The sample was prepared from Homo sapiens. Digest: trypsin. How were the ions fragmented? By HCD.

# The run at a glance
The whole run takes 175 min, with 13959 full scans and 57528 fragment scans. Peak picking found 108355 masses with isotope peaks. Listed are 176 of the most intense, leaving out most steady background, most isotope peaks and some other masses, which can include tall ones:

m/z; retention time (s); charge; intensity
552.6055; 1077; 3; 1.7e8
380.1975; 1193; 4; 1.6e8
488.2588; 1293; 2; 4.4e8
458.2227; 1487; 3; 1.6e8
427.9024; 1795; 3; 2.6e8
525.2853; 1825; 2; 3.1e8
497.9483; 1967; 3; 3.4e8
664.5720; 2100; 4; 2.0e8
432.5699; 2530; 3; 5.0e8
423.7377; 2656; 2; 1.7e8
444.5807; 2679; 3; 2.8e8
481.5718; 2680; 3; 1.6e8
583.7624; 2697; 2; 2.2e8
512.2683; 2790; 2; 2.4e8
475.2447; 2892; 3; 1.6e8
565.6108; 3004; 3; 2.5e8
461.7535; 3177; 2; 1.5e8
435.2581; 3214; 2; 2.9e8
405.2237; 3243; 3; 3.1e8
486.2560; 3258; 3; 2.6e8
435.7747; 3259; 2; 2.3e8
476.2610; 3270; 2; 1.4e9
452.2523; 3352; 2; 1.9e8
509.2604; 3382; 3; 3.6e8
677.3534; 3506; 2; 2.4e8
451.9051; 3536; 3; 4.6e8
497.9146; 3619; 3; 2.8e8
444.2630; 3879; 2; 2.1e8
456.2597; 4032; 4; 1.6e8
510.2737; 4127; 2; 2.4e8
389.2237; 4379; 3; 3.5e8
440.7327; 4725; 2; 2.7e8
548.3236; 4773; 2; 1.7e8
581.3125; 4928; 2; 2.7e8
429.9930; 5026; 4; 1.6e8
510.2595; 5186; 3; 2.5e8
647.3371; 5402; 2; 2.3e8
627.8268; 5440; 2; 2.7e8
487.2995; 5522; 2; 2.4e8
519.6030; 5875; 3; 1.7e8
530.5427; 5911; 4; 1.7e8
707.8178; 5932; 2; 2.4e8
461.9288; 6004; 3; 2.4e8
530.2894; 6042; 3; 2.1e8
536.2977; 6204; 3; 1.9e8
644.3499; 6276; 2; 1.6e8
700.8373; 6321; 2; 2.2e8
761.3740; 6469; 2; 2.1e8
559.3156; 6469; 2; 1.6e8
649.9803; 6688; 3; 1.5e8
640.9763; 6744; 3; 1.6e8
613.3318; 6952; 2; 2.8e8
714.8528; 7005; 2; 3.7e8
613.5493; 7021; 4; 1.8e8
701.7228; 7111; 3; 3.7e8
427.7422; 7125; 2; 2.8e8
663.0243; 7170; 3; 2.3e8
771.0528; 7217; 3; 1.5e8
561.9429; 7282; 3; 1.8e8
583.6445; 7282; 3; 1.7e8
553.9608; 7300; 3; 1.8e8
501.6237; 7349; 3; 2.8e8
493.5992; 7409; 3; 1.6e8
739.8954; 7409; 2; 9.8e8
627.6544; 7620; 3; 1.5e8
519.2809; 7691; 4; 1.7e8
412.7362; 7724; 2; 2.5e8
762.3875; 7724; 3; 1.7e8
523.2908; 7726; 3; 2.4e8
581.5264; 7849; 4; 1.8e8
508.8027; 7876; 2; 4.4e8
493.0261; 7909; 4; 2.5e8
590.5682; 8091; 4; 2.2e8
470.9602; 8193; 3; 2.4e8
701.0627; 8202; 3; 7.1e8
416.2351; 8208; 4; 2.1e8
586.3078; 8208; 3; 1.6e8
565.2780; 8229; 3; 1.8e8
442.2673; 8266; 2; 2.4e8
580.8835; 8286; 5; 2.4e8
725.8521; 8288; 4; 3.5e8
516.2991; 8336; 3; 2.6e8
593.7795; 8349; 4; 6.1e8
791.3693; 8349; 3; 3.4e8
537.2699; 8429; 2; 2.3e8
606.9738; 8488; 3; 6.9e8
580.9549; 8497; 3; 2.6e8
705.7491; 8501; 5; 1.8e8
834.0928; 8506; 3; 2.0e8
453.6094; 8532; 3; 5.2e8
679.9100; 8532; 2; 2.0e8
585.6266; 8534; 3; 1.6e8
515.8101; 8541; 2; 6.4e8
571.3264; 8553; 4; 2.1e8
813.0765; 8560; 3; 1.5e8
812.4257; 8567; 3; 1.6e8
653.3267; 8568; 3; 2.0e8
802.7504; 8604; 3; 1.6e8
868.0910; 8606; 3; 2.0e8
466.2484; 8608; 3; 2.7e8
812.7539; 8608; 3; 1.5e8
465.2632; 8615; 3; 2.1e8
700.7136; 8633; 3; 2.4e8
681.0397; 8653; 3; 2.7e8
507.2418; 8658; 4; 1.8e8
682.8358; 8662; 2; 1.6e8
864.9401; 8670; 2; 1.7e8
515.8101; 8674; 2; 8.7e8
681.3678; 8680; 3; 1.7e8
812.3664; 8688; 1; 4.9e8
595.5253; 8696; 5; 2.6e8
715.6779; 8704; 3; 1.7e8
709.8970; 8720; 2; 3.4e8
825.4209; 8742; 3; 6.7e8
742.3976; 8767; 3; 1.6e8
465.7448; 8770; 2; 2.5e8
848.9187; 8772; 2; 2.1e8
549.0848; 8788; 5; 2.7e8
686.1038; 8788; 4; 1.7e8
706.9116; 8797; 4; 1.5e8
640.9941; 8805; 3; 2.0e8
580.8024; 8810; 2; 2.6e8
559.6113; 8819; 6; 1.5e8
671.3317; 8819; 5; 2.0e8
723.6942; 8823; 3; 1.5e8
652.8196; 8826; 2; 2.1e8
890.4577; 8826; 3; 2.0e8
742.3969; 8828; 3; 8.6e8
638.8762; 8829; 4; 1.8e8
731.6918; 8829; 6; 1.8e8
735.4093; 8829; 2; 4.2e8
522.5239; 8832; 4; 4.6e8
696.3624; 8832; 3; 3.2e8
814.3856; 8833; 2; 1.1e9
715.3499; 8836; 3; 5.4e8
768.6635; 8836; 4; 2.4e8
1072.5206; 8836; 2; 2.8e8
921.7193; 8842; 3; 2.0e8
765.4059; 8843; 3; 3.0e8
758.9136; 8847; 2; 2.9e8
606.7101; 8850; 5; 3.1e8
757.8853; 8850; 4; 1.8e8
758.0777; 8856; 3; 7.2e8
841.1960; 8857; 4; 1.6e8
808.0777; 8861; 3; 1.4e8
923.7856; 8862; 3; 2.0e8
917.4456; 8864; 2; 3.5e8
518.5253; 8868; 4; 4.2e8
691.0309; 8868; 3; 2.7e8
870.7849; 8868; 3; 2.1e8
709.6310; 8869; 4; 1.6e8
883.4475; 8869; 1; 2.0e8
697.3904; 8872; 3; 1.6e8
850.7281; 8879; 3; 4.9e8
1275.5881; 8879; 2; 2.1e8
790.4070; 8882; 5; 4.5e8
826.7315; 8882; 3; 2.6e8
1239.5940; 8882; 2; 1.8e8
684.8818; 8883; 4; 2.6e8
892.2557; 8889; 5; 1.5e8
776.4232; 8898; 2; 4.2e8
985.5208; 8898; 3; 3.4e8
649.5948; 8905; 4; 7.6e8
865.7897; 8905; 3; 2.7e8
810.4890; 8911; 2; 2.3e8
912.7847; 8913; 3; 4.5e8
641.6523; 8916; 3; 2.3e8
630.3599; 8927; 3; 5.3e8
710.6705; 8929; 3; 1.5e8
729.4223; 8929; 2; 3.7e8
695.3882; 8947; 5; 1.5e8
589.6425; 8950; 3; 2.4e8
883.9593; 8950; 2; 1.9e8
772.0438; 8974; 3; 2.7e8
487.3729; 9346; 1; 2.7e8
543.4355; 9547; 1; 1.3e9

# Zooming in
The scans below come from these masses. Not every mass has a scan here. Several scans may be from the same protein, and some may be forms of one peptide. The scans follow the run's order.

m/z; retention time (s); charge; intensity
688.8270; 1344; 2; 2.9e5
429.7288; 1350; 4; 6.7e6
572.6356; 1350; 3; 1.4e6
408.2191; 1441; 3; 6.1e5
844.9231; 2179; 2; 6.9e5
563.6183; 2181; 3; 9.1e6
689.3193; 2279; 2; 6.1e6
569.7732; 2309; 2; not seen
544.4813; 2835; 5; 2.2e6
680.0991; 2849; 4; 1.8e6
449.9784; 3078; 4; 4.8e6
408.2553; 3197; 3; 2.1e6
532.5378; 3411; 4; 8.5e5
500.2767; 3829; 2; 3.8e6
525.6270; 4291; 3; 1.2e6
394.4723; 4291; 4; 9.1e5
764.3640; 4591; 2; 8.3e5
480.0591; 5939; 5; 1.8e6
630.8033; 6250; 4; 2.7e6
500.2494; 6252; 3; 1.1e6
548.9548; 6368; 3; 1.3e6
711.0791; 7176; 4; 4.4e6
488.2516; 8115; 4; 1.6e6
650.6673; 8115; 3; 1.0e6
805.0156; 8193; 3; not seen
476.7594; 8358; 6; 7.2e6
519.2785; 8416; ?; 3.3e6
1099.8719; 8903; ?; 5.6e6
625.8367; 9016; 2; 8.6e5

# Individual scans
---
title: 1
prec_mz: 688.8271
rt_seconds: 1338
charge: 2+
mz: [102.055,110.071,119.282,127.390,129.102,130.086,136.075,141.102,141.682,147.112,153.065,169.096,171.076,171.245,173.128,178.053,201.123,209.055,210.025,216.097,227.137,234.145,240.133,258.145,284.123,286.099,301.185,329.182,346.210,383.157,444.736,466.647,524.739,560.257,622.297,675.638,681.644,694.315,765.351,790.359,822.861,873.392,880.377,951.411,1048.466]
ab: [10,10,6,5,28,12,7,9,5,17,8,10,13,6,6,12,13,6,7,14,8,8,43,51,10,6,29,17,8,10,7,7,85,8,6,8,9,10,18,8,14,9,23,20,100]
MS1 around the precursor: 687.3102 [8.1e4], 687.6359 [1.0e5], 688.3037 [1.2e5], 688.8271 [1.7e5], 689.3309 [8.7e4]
Peptide call: LSGAPADAC(cam)STAQK
P(correct): 99%
Protein: N-acylneuraminate cytidylyltransferase (CMAS, Q8NFW8)
Matched peaks: y10 at 1048.466 | y10++ at 524.739 | b3 at 258.145 | b3-H2O at 240.133 | a4 at 301.185 | y1-H2O at 129.102 | y8 at 880.377 | y9 at 951.411 | y7 at 765.351 | y1 at 147.112 | b4 at 329.182 | internal-SGA at 216.097 | b2 at 201.123 | y1-NH3 at 130.086 | internal-AP at 169.096 | internal-PAD at 284.123 | y6 at 694.315 | internal-AP-CO at 141.102 | y3 at 346.210 | y11++ at 560.257 | a2 at 173.128

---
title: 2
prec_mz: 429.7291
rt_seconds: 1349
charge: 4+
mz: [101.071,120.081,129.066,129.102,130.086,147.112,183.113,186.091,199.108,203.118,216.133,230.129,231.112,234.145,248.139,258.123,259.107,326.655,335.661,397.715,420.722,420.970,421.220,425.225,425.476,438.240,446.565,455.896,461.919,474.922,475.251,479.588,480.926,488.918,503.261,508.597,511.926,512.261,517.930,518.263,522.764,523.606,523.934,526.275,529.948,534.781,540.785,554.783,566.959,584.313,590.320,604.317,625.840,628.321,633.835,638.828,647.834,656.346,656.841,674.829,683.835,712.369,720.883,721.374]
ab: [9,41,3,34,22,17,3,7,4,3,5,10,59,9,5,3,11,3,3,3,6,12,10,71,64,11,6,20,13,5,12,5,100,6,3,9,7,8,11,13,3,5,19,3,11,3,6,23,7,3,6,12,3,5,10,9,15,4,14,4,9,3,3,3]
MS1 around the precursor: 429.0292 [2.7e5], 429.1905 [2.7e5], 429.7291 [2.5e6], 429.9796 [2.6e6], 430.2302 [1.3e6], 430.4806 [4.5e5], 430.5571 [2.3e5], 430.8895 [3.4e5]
Peptide call: QFGAQVHRRSSEVSK
P(correct): 99%
Protein: N-acylneuraminate cytidylyltransferase (CMAS, Q8NFW8)
Matched peaks: y13+++ at 480.926 | p-H2O++++ at 425.225 | p-NH3++++ at 425.476 | immonium F at 120.081 | y1-H2O at 129.102 | y1-NH3 at 130.086 | b14+++ at 523.934 | y1 at 147.112 | y12+++ at 461.919 | y11+++ at 438.240 | y14+++ at 529.948 | b2-NH3 at 259.107 | a1 at 101.071 | b12-NH3++ at 683.835 | y2 at 234.145 | a2 at 248.139 | y2-H2O at 216.133 | y14++++ at 397.715 | b10++ at 584.313 | y13-NH3++ at 712.369 | b2-H2O at 258.123 | y13++ at 720.883 | internal-GA at 129.066 | y9-NH3++ at 534.781

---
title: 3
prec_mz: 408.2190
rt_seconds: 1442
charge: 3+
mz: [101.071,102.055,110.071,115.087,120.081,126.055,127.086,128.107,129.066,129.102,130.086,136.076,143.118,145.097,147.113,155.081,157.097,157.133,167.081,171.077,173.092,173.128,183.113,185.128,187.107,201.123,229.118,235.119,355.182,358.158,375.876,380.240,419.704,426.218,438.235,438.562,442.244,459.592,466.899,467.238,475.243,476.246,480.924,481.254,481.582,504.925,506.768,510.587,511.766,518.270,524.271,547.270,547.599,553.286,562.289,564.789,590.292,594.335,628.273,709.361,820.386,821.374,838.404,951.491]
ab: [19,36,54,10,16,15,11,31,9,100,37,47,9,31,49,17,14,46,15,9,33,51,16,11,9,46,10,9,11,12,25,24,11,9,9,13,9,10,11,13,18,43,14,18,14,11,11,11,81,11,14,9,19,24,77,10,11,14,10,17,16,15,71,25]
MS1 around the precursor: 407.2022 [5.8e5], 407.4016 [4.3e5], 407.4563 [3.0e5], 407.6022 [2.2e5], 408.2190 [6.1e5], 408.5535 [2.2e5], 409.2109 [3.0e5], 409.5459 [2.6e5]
Peptide call: VTAIEDRQYK
P(correct): 99%
Protein: Protein arginine N-methyltransferase 1 (PRMT1, Q99873)
Matched peaks: y1-H2O at 129.102 | y8++ at 511.766 | y9++ at 562.289 | y6 at 838.404 | a2 at 173.128 | y1 at 147.113 | immonium Y at 136.076 | b2 at 201.123 | internal-AI-CO at 157.133 | y7++ at 476.246 | y1-NH3 at 130.086 | immonium E at 102.055 | internal-TA at 173.092 | internal-TA-CO at 145.097 | y7 at 951.491 | y9-H2O++ at 553.286 | immonium Q at 101.071 | internal-TA-H2O at 155.081 | y5 at 709.361 | b2-H2O at 183.113 | y6-H2O at 820.386 | y6-NH3 at 821.374 | y4 at 594.335 | y7-H2O++ at 467.238 | internal-IED at 358.158 | internal-AI at 185.128 | y5++ at 355.182 | y6++ at 419.704 | y3 at 438.235

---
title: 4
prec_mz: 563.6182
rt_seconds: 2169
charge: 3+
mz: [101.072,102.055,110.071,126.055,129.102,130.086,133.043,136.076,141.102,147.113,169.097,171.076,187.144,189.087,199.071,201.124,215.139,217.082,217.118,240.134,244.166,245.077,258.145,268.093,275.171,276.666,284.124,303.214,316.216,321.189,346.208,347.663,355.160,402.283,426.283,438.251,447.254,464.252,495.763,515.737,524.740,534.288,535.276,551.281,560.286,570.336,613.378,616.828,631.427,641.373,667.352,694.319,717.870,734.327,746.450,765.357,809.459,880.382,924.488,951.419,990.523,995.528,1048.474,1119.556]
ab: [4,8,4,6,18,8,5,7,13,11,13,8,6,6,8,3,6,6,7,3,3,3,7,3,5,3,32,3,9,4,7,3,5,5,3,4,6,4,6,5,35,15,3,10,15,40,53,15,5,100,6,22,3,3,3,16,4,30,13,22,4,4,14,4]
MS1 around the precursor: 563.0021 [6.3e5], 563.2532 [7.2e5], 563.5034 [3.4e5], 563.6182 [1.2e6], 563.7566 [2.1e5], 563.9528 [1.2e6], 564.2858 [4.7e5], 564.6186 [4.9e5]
Relative to scan 1, the neutral mass is about 312.19 Da heavier. The peaks in common include scan 1's y1, y3, y6, y7, y8, y9, y10 and y10++. Shifted by that mass: that scan's b3 to 570.336 (b6 here), b4 to 641.373 (b7 here).
Peptide call: RVGLSGAPADAC(cam)STAQK
P(correct): 99%
Protein: N-acylneuraminate cytidylyltransferase (CMAS, Q8NFW8)
Matched peaks: b7 at 641.373 | a7 at 613.378 | b6 at 570.336 | y10++ at 524.740 | internal-PAD at 284.124 | y8 at 880.382 | y9 at 951.419 | y6 at 694.319 | y1-H2O at 129.102 | y7 at 765.357 | y5 at 534.288 | y10 at 1048.474 | internal-AP at 169.097 | internal-AP-CO at 141.102 | b10 at 924.488 | y1 at 147.113 | y1-NH3 at 130.086 | internal-ST-H2O at 171.076 | y2-NH3 at 258.145 | y3 at 346.208 | internal-ST at 189.087 | y4 at 447.254 | internal-APAD at 355.160 | immonium C(cam) at 133.043 | y10-H2O++ at 515.737 | y2 at 275.171 | b11 at 995.528 | immonium Q at 101.072 | b7++ at 321.189 | b9 at 809.459 | internal-LS at 201.124 | b6-H2O++ at 276.666 | y6++ at 347.663 | b4 at 426.283 | internal-APA at 240.134

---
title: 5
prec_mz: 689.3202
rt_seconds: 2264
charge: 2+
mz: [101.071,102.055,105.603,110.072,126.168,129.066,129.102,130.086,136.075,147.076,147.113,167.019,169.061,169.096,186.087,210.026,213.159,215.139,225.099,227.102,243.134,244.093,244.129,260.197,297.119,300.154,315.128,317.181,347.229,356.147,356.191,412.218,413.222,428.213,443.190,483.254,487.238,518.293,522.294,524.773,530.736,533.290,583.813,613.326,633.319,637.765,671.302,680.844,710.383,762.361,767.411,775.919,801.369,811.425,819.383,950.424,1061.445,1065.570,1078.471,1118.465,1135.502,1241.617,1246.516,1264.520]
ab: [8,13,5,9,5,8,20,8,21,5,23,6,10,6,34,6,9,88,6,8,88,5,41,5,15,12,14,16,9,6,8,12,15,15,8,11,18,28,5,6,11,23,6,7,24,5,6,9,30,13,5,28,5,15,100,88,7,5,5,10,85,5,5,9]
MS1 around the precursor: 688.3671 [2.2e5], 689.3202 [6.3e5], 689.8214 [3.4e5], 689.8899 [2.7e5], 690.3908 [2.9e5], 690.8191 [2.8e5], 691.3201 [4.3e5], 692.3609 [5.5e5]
Peptide call: LEGQMGEDGNSIK
P(correct): 99%
Protein: Neural cell adhesion molecule 1 (NCAM1, P13591)
Matched peaks: y8 at 819.383 | a2 at 215.139 | y9 at 950.424 | b2 at 243.134 | y11 at 1135.502 | internal-GQ at 186.087 | y5 at 518.293 | y6 at 633.319 | y1 at 147.113 | y1-H2O at 129.102 | internal-EGQ-H2O at 297.119 | b4 at 428.213 | internal-EGQ at 315.128 | y7 at 762.361 | immonium E at 102.055 | b3 at 300.154 | y10-H2O++ at 530.736 | y3 at 347.229 | y1-NH3 at 130.086 | immonium Q at 101.071 | y2 at 260.197 | y8-H2O at 801.369

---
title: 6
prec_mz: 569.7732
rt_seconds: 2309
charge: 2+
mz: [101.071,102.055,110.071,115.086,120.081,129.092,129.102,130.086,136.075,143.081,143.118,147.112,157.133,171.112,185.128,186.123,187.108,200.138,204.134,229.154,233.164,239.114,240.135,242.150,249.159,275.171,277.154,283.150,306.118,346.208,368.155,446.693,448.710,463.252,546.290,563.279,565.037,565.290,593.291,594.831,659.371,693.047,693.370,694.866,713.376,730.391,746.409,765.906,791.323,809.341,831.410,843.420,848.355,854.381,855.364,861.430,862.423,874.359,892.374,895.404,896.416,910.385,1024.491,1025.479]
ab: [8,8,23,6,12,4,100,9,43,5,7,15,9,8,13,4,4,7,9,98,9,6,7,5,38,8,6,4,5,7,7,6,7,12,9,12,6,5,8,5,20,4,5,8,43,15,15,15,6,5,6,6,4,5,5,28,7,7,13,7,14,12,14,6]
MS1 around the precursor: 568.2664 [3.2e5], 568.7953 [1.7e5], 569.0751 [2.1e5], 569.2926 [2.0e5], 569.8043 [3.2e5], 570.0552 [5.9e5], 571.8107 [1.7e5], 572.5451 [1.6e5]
Peptide call: HTEPNETTPL
P(correct): 55%
Other candidates: something unlisted, probability 45%
Protein: Neural cell adhesion molecule 1 (NCAM1, P13591), if the peptide is right
Matched peaks: y2 at 229.154 | immonium H at 110.071 | b8-H2O at 892.374 | b8 at 910.385 | immonium E at 102.055 | b3 at 368.155 | b2 at 239.114 | b7-H2O at 791.323 | b8-H2O++ at 446.693 | b7 at 809.341

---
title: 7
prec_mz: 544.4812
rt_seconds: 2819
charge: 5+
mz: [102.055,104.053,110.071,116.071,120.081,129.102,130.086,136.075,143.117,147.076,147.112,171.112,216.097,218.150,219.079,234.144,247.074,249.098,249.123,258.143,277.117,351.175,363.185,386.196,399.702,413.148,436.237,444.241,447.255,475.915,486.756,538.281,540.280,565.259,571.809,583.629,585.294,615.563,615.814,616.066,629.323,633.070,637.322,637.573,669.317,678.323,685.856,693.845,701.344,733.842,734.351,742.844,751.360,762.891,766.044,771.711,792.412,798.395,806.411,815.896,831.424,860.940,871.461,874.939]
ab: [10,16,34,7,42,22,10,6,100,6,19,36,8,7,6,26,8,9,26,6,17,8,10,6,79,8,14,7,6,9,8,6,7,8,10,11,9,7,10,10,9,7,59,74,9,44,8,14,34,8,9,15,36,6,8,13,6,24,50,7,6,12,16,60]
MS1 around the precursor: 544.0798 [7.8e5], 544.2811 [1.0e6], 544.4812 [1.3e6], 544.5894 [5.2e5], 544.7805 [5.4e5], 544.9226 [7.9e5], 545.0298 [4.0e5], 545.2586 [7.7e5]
Peptide call: AVSGAIVAQRGPGRSASSEHPPGPSESK at M+2
P(correct): 90%
Protein: Pleckstrin homology domain-containing family A member 1 (PLEKHA1, Q9HB21)
Matched peaks: a2 at 143.117 | y8++ at 399.702 | b2 at 171.112 | immonium H at 110.071 | y7 at 701.344 | y2 at 234.144 | y8 at 798.395 | y1-H2O at 129.102 | y1 at 147.112 | immonium E at 102.055 | y3 at 363.185 | y1-NH3 at 130.086 | internal-SGA at 216.097 | internal-PPGPSE at 565.259 | y7++ at 351.175 | b3 at 258.143

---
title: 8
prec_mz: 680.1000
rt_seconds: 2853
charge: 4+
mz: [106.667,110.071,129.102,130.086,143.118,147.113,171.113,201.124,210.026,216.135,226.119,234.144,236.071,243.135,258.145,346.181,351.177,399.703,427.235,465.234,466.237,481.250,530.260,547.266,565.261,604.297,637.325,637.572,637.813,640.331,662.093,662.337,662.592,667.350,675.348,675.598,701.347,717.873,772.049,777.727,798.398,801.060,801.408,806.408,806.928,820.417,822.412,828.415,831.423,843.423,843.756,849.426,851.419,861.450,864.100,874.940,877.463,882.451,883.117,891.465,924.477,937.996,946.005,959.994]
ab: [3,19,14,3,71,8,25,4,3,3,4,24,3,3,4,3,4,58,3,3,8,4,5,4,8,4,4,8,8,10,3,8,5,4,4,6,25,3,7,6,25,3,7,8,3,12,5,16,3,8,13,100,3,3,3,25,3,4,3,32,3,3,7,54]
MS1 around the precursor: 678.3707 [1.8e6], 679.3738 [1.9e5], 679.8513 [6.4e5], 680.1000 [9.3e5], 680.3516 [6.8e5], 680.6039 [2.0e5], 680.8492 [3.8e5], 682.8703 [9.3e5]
Peptide call: AVSGAIVAQRGPGRSASSEHPPGPSESK at M+1
P(correct): 90%
Protein: Pleckstrin homology domain-containing family A member 1 (PLEKHA1, Q9HB21)
Matched peaks: y26+++ at 849.426 | a2 at 143.118 | y8++ at 399.703 | b20++ at 959.994 | b19++ at 891.465 | b2 at 171.113 | y8 at 798.398 | y7 at 701.347 | y2 at 234.144 | immonium H at 110.071 | b26+++ at 828.415 | y1-H2O at 129.102 | y25+++ at 820.417 | b20+++ at 640.331 | y26++++ isotope at 637.572 | y1 at 147.113 | internal-PPGPSE at 565.261 | y24+++ at 801.408 | y23+++ at 777.727 | p-NH3++++ at 675.598 | y5 at 547.266 | y26++++ at 637.325 | p-H2O++++ at 675.348 | y6 at 604.297 | y7++ at 351.177 | y27+++ at 882.451 | b3 at 258.145 | y2-H2O at 216.135 | y27++++ at 662.093 | y1-NH3 at 130.086

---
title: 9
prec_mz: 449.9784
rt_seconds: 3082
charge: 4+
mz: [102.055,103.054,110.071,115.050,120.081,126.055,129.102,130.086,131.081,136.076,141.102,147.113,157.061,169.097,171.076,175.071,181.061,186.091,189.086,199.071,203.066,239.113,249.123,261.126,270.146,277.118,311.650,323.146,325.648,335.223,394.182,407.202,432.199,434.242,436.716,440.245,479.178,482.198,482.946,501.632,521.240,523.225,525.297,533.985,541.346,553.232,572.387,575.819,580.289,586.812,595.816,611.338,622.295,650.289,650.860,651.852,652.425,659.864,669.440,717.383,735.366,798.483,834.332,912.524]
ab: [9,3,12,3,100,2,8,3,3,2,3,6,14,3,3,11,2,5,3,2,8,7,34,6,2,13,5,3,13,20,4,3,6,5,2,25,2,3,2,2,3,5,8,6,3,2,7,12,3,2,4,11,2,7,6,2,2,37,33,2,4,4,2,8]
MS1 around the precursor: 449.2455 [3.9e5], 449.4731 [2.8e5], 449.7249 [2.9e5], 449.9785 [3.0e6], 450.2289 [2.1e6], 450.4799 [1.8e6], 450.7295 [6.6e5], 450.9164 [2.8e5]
Peptide call: FESDPATHNEPGVRLK
P(correct): 99%
Protein: Septin-11 (SEPTIN11, Q9NVA2)
Matched peaks: immonium F at 120.081 | y12++ at 659.864 | a2 at 249.123 | y6 at 669.440 | y12+++ at 440.245 | y6++ at 335.223 | b2 at 277.118 | immonium H at 110.071 | y10++ at 575.819 | internal-SD-CO at 175.071 | y11++ at 611.338 | immonium E at 102.055 | y9++ at 525.297 | internal-SD at 203.066 | y1-H2O at 129.102 | y8 at 912.524 | y5 at 572.387 | internal-TH at 239.113 | internal-PATHNE at 650.289 | y12-H2O++ at 650.860 | y1 at 147.113 | y7 at 798.483 | y1-NH3 at 130.086 | internal-PA-CO at 141.102 | internal-PA at 169.097 | internal-PATH at 407.202 | internal-THNE at 482.198 | internal-PAT at 270.146 | b4 at 479.178 | y13++ at 717.383
Another precursor seems to contribute: HGAGAEISTVHPEQYAK, 4+, precursor 449.47. Ions: b4 at 323.146 | b5 at 394.182 | b6 at 523.225 | y6 at 735.366

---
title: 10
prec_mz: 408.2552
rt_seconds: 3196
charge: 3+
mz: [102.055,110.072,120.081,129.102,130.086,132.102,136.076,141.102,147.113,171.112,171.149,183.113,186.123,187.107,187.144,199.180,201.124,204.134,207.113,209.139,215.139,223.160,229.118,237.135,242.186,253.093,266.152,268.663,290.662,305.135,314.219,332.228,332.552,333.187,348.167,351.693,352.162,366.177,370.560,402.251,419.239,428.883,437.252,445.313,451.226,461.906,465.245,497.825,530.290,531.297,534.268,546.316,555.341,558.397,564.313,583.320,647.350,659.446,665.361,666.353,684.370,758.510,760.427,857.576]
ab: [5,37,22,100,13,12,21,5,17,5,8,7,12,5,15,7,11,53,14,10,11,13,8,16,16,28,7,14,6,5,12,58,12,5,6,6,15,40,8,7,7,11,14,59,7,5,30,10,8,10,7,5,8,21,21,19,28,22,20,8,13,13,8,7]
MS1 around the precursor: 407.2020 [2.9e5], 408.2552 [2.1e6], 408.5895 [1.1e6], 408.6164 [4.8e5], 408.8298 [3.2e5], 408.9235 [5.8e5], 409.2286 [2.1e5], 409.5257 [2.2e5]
Peptide call: LDHVVTIIKGK
P(correct): 99%
Protein: Protein arginine N-methyltransferase 1 (PRMT1, Q99873)
Matched peaks: y1-H2O at 129.102 | y4 at 445.313 | y3 at 332.228 | y2 at 204.134 | b3 at 366.177 | immonium H at 110.072 | b4 at 465.245 | b6-H2O at 647.350 | internal-DH at 253.093 | y6 at 659.446 | b5 at 564.313 | y5 at 558.397 | b6 at 665.361 | y1 at 147.113 | internal-IK at 242.186 | internal-HV at 237.135 | internal-TI-CO at 187.144 | internal-DHV at 352.162 | a4 at 437.252 | y1-NH3 at 130.086 | y4++ at 223.160 | y7 at 758.510 | y2-H2O at 186.123 | y3-H2O at 314.219 | a2 at 201.124 | internal-TI at 215.139 | internal-HV-CO at 209.139 | y9++ at 497.825 | y10++ at 555.341 | b7-H2O at 760.427 | b2 at 229.118 | y10+++ at 370.560 | internal-DHVV at 451.226 | y8 at 857.576 | p-H2O+++ at 402.251 | b3-H2O at 348.167 | y2-NH3 at 187.107 | b6++ at 333.187

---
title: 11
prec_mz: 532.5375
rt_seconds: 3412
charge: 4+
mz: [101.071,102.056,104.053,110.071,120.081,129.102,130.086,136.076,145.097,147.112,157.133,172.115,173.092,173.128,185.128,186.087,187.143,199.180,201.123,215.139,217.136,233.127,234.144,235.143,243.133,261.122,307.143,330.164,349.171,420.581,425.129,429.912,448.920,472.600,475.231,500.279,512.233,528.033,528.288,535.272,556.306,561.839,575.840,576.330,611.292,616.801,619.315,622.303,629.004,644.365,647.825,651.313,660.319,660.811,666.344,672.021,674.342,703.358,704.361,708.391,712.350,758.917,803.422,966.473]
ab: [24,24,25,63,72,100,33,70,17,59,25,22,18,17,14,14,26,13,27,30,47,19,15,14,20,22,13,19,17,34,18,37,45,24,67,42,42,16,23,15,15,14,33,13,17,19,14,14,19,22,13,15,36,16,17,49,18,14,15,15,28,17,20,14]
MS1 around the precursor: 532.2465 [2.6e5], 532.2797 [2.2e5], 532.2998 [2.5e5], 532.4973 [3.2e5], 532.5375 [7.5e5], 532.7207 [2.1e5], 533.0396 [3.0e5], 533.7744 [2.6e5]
Peptide call: IEGRLPVARSAHGATVYSDK
P(correct): 99%
Protein: Leucine-zipper-like transcriptional regulator 1 (LZTR1, Q8N653)
Matched peaks: y1-H2O at 129.102 | immonium Y at 136.076 | immonium H at 110.071 | y1 at 147.112 | y19+++ at 672.021 | b13+++ at 448.920 | y4 at 512.233 | b12+++ at 429.912 | y1-NH3 at 130.086 | b11++ at 575.840 | a2 at 215.139 | y6 at 712.350 | b14+++ at 472.600 | immonium E at 102.056 | p-H2O++++ isotope at 528.288 | b12++ at 644.365 | b2 at 243.133 | y18+++ at 629.004 | y3 at 349.171 | b15++ at 758.917 | p-H2O++++ at 528.033 | b14++ at 708.391

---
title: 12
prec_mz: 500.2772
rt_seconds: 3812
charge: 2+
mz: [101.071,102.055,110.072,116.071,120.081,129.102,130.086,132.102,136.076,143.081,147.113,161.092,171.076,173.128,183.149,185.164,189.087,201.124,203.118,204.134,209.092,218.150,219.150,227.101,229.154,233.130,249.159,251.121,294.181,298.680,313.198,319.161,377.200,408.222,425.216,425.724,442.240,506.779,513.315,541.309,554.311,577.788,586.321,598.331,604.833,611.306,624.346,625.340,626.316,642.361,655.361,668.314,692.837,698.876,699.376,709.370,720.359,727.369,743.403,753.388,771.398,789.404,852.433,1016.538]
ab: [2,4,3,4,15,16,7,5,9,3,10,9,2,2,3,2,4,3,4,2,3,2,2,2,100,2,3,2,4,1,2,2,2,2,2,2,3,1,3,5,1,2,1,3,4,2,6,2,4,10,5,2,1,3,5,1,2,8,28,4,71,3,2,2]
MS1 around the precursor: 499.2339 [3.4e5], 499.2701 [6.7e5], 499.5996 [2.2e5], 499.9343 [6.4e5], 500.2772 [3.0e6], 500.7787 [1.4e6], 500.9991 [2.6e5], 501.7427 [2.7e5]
Peptide call: GVREVTEPL
P(correct): 99%
Protein: N-acylneuraminate cytidylyltransferase (CMAS, Q8NFW8)
Matched peaks: y2 at 229.154 | b7 at 771.398 | a7 at 743.403 | a2 at 129.102 | b6 at 642.361 | b6-H2O at 624.346 | b5 at 541.309 | y1 at 132.102 | b7-H2O at 753.388 | immonium E at 102.055 | internal-VT at 201.124 | b4 at 442.240 | internal-EP-H2O at 209.092 | a5 at 513.315 | b3 at 313.198 | internal-EP at 227.101 | internal-VT-CO at 173.128 | b8-H2O++ at 425.724 | b4-NH3 at 425.216 | b7-H2O++ at 377.200

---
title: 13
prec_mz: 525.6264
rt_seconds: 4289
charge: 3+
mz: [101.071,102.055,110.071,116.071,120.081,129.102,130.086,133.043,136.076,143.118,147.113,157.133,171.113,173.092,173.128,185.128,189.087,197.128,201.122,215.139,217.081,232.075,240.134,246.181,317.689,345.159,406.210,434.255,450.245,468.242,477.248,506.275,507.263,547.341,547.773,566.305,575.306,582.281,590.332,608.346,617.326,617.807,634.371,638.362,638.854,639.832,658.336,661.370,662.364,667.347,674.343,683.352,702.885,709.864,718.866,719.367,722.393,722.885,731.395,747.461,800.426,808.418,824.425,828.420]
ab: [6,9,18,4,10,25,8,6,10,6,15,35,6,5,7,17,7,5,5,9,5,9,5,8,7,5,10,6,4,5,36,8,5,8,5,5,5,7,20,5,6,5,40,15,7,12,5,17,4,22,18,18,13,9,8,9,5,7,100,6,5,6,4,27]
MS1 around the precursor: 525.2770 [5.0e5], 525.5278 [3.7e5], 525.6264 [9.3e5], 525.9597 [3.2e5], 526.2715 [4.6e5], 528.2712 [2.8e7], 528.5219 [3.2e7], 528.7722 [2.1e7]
Peptide call: IGEERATAISLMRK
P(correct): 99%
Protein: Transcription elongation factor SPT5 (SUPT5H, O00267)
Matched peaks: y13++ at 731.395 | y5 at 634.371 | b8 at 828.420 | y1-H2O at 129.102 | y1 at 147.113 | y11++ at 638.362 | y12++ at 702.885 | immonium E at 102.055 | y1-NH3 at 130.086 | y4 at 547.341 | y13-NH3++ at 722.885 | y5++ at 317.689 | y6 at 747.461 | b2 at 171.113 | y3 at 434.255 | a2 at 143.118 | y13-H2O++ at 722.393 | a8 at 800.426

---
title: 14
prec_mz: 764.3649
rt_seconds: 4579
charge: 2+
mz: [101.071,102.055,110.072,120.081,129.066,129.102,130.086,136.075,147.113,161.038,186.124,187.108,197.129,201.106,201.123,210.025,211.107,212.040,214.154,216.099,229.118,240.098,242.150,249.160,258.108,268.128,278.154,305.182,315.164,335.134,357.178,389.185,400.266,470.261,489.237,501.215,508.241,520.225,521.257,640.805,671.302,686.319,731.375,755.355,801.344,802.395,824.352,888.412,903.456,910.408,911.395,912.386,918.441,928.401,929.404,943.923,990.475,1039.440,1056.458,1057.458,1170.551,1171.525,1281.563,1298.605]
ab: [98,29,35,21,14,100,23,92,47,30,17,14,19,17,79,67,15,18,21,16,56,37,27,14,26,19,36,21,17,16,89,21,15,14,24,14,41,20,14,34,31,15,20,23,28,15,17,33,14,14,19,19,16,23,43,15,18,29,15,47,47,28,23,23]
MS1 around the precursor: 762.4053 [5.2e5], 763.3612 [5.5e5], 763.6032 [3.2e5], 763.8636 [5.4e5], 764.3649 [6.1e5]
Peptide call: unidentified

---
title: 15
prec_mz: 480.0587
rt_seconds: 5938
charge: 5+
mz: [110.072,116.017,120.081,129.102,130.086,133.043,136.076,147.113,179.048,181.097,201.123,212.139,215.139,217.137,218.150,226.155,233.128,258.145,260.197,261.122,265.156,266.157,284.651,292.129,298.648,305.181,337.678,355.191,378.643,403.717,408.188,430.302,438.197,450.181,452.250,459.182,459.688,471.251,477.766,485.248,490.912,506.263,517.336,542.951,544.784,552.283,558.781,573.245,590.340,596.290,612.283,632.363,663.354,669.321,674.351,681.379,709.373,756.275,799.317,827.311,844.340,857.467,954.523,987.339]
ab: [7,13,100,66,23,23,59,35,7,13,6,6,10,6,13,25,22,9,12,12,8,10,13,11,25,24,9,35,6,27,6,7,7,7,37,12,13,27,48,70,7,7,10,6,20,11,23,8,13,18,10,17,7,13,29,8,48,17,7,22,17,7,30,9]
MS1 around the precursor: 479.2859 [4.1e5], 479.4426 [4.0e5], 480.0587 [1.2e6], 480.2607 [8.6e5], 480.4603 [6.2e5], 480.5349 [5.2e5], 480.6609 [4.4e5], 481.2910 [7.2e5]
Peptide call: RSQSHLPYFTPKPPQDSAVIK
P(correct): 99%
Protein: Pleckstrin homology domain-containing family A member 1 (PLEKHA1, Q9HB21)
Matched peaks: immonium F at 120.081 | b8++ at 485.248 | y1-H2O at 129.102 | immonium Y at 136.076 | y9++ at 477.766 | b6 at 709.373 | y1 at 147.113 | b6++ at 355.191 | y9 at 954.523 | b7++ at 403.717 | b5++ at 298.648 | internal-PK at 226.155 | y1-NH3 at 130.086 | b9++ at 558.781 | internal-PY-CO at 233.128 | b5 at 596.290 | y6 at 632.363 | y11++ at 590.340 | internal-PY at 261.122 | y2 at 260.197 | y5 at 517.336 | internal-SAV at 258.145 | a6 at 681.379 | y8 at 857.467 | y4 at 430.302 | internal-PPQD at 438.197 | immonium H at 110.072 | internal-PYF at 408.188

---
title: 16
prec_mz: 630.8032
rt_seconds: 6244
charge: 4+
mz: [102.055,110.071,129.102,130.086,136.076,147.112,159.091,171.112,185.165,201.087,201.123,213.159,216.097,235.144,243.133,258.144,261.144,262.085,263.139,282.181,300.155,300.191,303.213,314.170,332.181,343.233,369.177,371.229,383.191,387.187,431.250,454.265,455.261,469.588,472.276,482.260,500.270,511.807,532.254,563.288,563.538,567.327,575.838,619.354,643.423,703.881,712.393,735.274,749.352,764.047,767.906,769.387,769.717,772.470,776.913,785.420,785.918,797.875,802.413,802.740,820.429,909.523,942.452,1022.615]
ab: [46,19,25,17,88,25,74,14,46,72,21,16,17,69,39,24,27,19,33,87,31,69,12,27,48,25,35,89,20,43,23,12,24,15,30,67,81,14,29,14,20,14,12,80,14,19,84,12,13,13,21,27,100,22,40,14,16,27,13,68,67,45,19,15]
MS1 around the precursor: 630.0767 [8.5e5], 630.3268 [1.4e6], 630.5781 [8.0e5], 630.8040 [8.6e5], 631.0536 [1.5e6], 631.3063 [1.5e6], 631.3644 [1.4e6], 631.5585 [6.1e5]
Peptide call: VYTC(cam)NNESEWSQIHENIIRK
P(correct): 99%
Protein: Dedicator of cytokinesis protein 3 (DOCK3, Q8IZD9)
Matched peaks: immonium Y at 136.076 | y11++ at 712.393 | y10++ at 619.354 | immonium W at 159.091 | a2 at 235.144 | y13++ at 820.429 | immonium E at 102.055 | y7 at 909.523 | y12++ at 776.913 | b2 at 263.139 | y1-H2O at 129.102 | y1 at 147.112 | y7++ at 455.261 | y6 at 772.470 | y12-H2O++ at 767.906 | y11-NH3++ at 703.881 | immonium H at 110.071 | y1-NH3 at 130.086 | y8 at 1022.615 | y9-NH3++ at 567.327 | y5 at 643.423 | y8++ at 511.807 | y9++ at 575.838 | b6-NH3 at 735.274 | y2 at 303.213

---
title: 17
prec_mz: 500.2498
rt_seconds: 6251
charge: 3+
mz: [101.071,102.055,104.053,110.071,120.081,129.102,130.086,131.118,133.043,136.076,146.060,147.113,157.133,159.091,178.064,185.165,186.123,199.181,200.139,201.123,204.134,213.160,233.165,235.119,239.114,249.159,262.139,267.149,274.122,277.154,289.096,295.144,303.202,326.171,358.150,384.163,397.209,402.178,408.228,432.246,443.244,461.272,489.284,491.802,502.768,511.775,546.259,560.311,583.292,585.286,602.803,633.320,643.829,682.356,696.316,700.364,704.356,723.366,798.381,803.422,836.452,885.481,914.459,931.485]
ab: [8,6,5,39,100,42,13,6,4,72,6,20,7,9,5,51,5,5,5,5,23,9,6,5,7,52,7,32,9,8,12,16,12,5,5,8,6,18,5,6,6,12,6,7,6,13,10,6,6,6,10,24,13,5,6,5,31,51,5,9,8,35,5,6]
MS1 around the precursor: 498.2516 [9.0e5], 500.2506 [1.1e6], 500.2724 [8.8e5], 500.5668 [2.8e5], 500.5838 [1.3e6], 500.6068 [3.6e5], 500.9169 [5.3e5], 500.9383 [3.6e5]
Peptide call: FFLC(cam)QVAGDAKDK
P(correct): 99%
Protein: Neural cell adhesion molecule 1 (NCAM1, P13591)
Matched peaks: immonium F at 120.081 | y1-H2O at 129.102 | a2 at 267.149 | y7 at 704.356 | y6 at 633.320 | y1 at 147.113 | internal-LC(cam)Q at 402.178 | b2 at 295.144 | y1-NH3 at 130.086 | y4 at 461.272 | y10++ at 546.259 | y11++ at 602.803 | y8 at 803.422 | immonium Q at 101.071 | y2 at 262.139 | y9 at 931.485 | b5 at 696.316 | y9-NH3 at 914.459 | b3 at 408.228 | immonium C(cam) at 133.043

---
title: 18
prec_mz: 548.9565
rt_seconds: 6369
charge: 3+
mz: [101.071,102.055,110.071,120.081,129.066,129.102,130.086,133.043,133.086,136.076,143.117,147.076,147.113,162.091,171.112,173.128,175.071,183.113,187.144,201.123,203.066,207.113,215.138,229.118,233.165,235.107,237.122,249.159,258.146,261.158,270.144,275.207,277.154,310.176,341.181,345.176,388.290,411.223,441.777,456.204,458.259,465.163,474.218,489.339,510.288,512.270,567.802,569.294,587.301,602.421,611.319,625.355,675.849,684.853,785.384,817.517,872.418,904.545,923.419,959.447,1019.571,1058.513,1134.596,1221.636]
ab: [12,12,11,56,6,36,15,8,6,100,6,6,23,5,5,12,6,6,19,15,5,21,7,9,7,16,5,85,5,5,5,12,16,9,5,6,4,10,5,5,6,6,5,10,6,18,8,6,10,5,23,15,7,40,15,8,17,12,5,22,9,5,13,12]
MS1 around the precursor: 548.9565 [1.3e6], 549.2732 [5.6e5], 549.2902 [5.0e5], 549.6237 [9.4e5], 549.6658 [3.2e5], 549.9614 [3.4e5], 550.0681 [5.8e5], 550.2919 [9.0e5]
Peptide call: YIFSDDSSQLTIKK
P(correct): 90%
Protein: Neural cell adhesion molecule 1 (NCAM1, P13591)
Matched peaks: immonium Y at 136.076 | a2 at 249.159 | immonium F at 120.081 | y12++ at 684.853 | y1-H2O at 129.102 | y1 at 147.113 | y11++ at 611.319 | internal-FS-CO at 207.113 | internal-LT-CO at 187.144 | b2 at 277.154 | internal-FS at 235.107 | y1-NH3 at 130.086 | y10 at 1134.596 | y8 at 904.545 | y11 at 1221.636 | immonium Q at 101.071 | y2 at 275.207 | y4 at 489.339 | y9 at 1019.571 | y10++ at 567.802 | y7 at 817.517 | internal-LT at 215.138 | internal-IF-CO at 233.165 | y12-H2O++ at 675.849 | internal-SS at 175.071 | internal-SS-CO at 147.076 | y9++ at 510.288 | internal-FSDD at 465.163 | internal-IF at 261.158 | y5 at 602.421 | internal-SD at 203.066 | y3 at 388.290
Another precursor seems to contribute: LSSAVEVSSC(cam)ITTYK, 3+, precursor 548.94. Ions: b2 at 201.123 | y2 at 310.176 | y3 at 411.223 | b5 at 458.259 | y4 at 512.270 | b6 at 587.301 | y5 at 625.355 | y6 at 785.384 | y7 at 872.418 | y8 at 959.447 | y9 at 1058.513

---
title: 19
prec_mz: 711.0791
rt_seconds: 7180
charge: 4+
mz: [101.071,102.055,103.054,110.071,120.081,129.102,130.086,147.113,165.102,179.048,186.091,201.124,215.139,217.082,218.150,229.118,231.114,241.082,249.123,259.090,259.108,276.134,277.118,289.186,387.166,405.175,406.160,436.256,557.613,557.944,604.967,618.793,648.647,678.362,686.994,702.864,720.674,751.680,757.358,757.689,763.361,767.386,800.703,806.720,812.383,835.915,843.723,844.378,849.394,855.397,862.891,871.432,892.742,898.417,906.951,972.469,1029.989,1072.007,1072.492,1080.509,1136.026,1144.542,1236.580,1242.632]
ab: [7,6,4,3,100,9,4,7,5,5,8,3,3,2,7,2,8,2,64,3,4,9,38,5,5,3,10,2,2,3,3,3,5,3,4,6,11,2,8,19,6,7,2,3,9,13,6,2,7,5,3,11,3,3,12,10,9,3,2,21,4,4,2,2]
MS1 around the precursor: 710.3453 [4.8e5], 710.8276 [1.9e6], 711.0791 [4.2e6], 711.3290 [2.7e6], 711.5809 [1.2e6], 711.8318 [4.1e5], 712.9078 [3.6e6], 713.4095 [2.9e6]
Peptide call: not identified

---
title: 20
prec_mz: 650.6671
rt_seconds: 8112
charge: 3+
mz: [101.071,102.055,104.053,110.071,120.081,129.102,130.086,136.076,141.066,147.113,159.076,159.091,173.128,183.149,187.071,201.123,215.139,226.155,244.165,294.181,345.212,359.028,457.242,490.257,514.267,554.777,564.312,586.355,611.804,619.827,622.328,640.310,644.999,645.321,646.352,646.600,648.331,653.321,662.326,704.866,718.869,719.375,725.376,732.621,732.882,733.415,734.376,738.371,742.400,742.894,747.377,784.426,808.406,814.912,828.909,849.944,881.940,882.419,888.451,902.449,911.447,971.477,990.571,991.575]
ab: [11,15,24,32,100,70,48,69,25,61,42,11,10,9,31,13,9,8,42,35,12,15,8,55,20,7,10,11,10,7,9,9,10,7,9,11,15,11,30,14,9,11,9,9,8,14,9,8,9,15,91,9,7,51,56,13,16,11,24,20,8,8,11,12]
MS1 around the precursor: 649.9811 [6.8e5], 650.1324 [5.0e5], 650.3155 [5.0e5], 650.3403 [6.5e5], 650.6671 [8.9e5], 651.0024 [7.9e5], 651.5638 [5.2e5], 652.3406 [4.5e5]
Peptide call: RRYFQLDENTIGYFK
P(correct): 99%
Protein: Pleckstrin homology domain-containing family A member 1 (PLEKHA1, Q9HB21)
Matched peaks: immonium F at 120.081 | b12++ at 747.377 | y1-H2O at 129.102 | immonium Y at 136.076 | y1 at 147.113 | b13++ at 828.909 | b7++ at 490.257 | y1-NH3 at 130.086 | y2 at 294.181 | b10++ at 662.326 | y14-H2O++ at 888.451 | b14++ at 902.449 | y4 at 514.267 | immonium E at 102.055 | b10-H2O++ at 653.321 | immonium Q at 101.071 | b11++ isotope at 719.375 | b9++ at 611.804 | p-NH3+++ at 644.999 | internal-TI at 215.139 | b5-NH3 at 734.376 | b11++ at 718.869 | b12-H2O++ at 738.371 | y3 at 457.242 | y8 at 971.477 | b8++ at 554.777

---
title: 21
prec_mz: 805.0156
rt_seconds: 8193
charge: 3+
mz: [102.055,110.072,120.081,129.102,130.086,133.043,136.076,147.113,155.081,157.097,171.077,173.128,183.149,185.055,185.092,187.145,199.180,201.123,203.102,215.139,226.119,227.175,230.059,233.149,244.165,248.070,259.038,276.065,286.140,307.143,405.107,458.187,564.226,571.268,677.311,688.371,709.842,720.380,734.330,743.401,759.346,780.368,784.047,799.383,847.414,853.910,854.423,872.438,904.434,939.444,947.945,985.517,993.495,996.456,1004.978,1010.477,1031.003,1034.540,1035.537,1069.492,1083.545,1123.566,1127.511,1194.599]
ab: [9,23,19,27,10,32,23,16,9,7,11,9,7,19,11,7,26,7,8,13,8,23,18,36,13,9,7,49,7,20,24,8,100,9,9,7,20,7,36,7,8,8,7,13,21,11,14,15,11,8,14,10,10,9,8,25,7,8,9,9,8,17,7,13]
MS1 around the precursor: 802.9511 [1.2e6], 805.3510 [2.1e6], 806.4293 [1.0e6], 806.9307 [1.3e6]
Peptide call: C(cam)DENSTFNNHALYLGLPC(cam)C(cam)K
P(correct): 99%
Protein: Dedicator of cytokinesis protein 3 (DOCK3, Q8IZD9)
Matched peaks: y4 at 564.226 | b2 at 276.065 | y6 at 734.330 | a1 at 133.043 | y1-H2O at 129.102 | y8 at 1010.477 | b3 at 405.107 | immonium H at 110.072 | immonium Y at 136.076 | y7 at 847.414 | y2 at 307.143 | immonium F at 120.081 | y9 at 1123.566 | y1 at 147.113 | y16++ at 947.945 | y10 at 1194.599 | y14++ at 853.910 | y15++ at 904.434 | y1-NH3 at 130.086 | immonium E at 102.055 | y17-NH3++ at 996.456 | y18++ at 1069.492 | y5 at 677.311 | a2 at 248.070 | y17++ at 1004.978 | y16-NH3++ at 939.444

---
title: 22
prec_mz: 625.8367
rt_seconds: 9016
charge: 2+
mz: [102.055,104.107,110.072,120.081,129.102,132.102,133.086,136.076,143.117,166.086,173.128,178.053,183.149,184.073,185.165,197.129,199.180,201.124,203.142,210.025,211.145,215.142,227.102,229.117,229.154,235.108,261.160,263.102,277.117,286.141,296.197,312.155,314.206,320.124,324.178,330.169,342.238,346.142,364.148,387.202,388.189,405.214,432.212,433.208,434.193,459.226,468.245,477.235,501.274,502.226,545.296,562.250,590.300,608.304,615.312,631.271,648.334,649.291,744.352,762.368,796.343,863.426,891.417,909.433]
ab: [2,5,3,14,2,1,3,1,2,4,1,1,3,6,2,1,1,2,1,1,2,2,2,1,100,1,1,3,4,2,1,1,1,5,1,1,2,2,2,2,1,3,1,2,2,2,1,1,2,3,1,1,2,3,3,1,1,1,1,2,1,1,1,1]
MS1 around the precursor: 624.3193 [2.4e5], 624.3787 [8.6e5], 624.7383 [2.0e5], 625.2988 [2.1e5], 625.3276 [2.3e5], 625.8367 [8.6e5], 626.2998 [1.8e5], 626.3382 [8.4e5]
Peptide call: FDGIFESLLPI
P(correct): 99%
Protein: Epidermal growth factor receptor substrate 15-like 1 (EPS15L1, Q9UBC2)
Matched peaks: y2 at 229.154 | immonium F at 120.081 | b3 at 320.124 | internal-FE at 277.117 | a4 at 405.214 | b2 at 263.102 | internal-DGI at 286.141 | b4 at 433.208 | internal-SL at 201.124 | internal-FES-H2O at 346.142 | internal-FES at 364.148 | y2-H2O at 211.145 | y3 at 342.238 | immonium E at 102.055 | internal-IFES at 477.235 | internal-SLL at 314.206 | b8 at 909.433 | internal-SL-CO at 173.128 | y1 at 132.102 | a2 at 235.108 | b8-H2O at 891.417 | internal-IF at 261.160 | b7 at 796.343 | internal-SLL-H2O at 296.197

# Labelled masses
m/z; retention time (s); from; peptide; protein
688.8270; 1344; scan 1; LSGAPADAC(cam)STAQK; CMAS
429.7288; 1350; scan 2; QFGAQVHRRSSEVSK; CMAS
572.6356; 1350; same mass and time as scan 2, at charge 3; QFGAQVHRRSSEVSK; CMAS
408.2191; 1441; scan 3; VTAIEDRQYK; PRMT1
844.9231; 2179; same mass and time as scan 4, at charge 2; RVGLSGAPADAC(cam)STAQK; CMAS
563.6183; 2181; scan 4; RVGLSGAPADAC(cam)STAQK; CMAS
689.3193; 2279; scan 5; LEGQMGEDGNSIK; NCAM1
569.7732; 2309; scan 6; HTEPNETTPL (uncertain); NCAM1, if the peptide is right
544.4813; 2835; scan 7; AVSGAIVAQRGPGRSASSEHPPGPSESK at M+2; PLEKHA1
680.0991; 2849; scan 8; AVSGAIVAQRGPGRSASSEHPPGPSESK at M+1; PLEKHA1
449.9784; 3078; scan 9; FESDPATHNEPGVRLK; SEPTIN11
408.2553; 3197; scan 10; LDHVVTIIKGK; PRMT1
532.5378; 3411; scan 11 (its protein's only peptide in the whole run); IEGRLPVARSAHGATVYSDK; LZTR1 (rests on one peptide)
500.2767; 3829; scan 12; GVREVTEPL; CMAS
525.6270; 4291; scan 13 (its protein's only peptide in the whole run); IGEERATAISLMRK; SUPT5H (rests on one peptide)
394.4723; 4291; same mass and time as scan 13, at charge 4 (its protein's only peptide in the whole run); IGEERATAISLMRK; SUPT5H (rests on one peptide)
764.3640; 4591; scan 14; unknown; -
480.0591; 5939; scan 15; RSQSHLPYFTPKPPQDSAVIK; PLEKHA1
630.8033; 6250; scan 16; VYTC(cam)NNESEWSQIHENIIRK; DOCK3
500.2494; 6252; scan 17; FFLC(cam)QVAGDAKDK; NCAM1
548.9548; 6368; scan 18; YIFSDDSSQLTIKK; NCAM1
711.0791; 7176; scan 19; unknown; -
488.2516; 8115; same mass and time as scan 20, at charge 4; RRYFQLDENTIGYFK; PLEKHA1
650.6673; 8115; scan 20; RRYFQLDENTIGYFK; PLEKHA1
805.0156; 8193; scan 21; C(cam)DENSTFNNHALYLGLPC(cam)C(cam)K; DOCK3
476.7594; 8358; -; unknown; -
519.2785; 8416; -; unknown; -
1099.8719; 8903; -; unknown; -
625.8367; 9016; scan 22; FDGIFESLLPI; EPS15L1

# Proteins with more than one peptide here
- Scans 1, 2, 4 and 12: 4 peptides of N-acylneuraminate cytidylyltransferase (CMAS, Q8NFW8). These scans cover residues 103-117, 186-194 and 383-399 of its 434 residues.
- Scans 3 and 10: 2 peptides of Protein arginine N-methyltransferase 1 (PRMT1, Q99873). These scans cover residues 135-145 and 200-209 of its 371 residues.
- Scans 5, 17 and 18: 3 peptides of Neural cell adhesion molecule 1 (NCAM1, P13591). These scans cover residues 38-50, 263-276 and 617-629 of its 858 residues. Scan 6 may belong here too.
- Scans 7, 8, 15 and 20: 3 peptides of Pleckstrin homology domain-containing family A member 1 (PLEKHA1, Q9HB21). These scans cover residues 174-194, 210-224 and 283-310 of its 404 residues.
- Scans 16 and 21: 2 peptides of Dedicator of cytokinesis protein 3 (DOCK3, Q8IZD9). These scans cover residues 344-363 and 550-569 of its 2030 residues.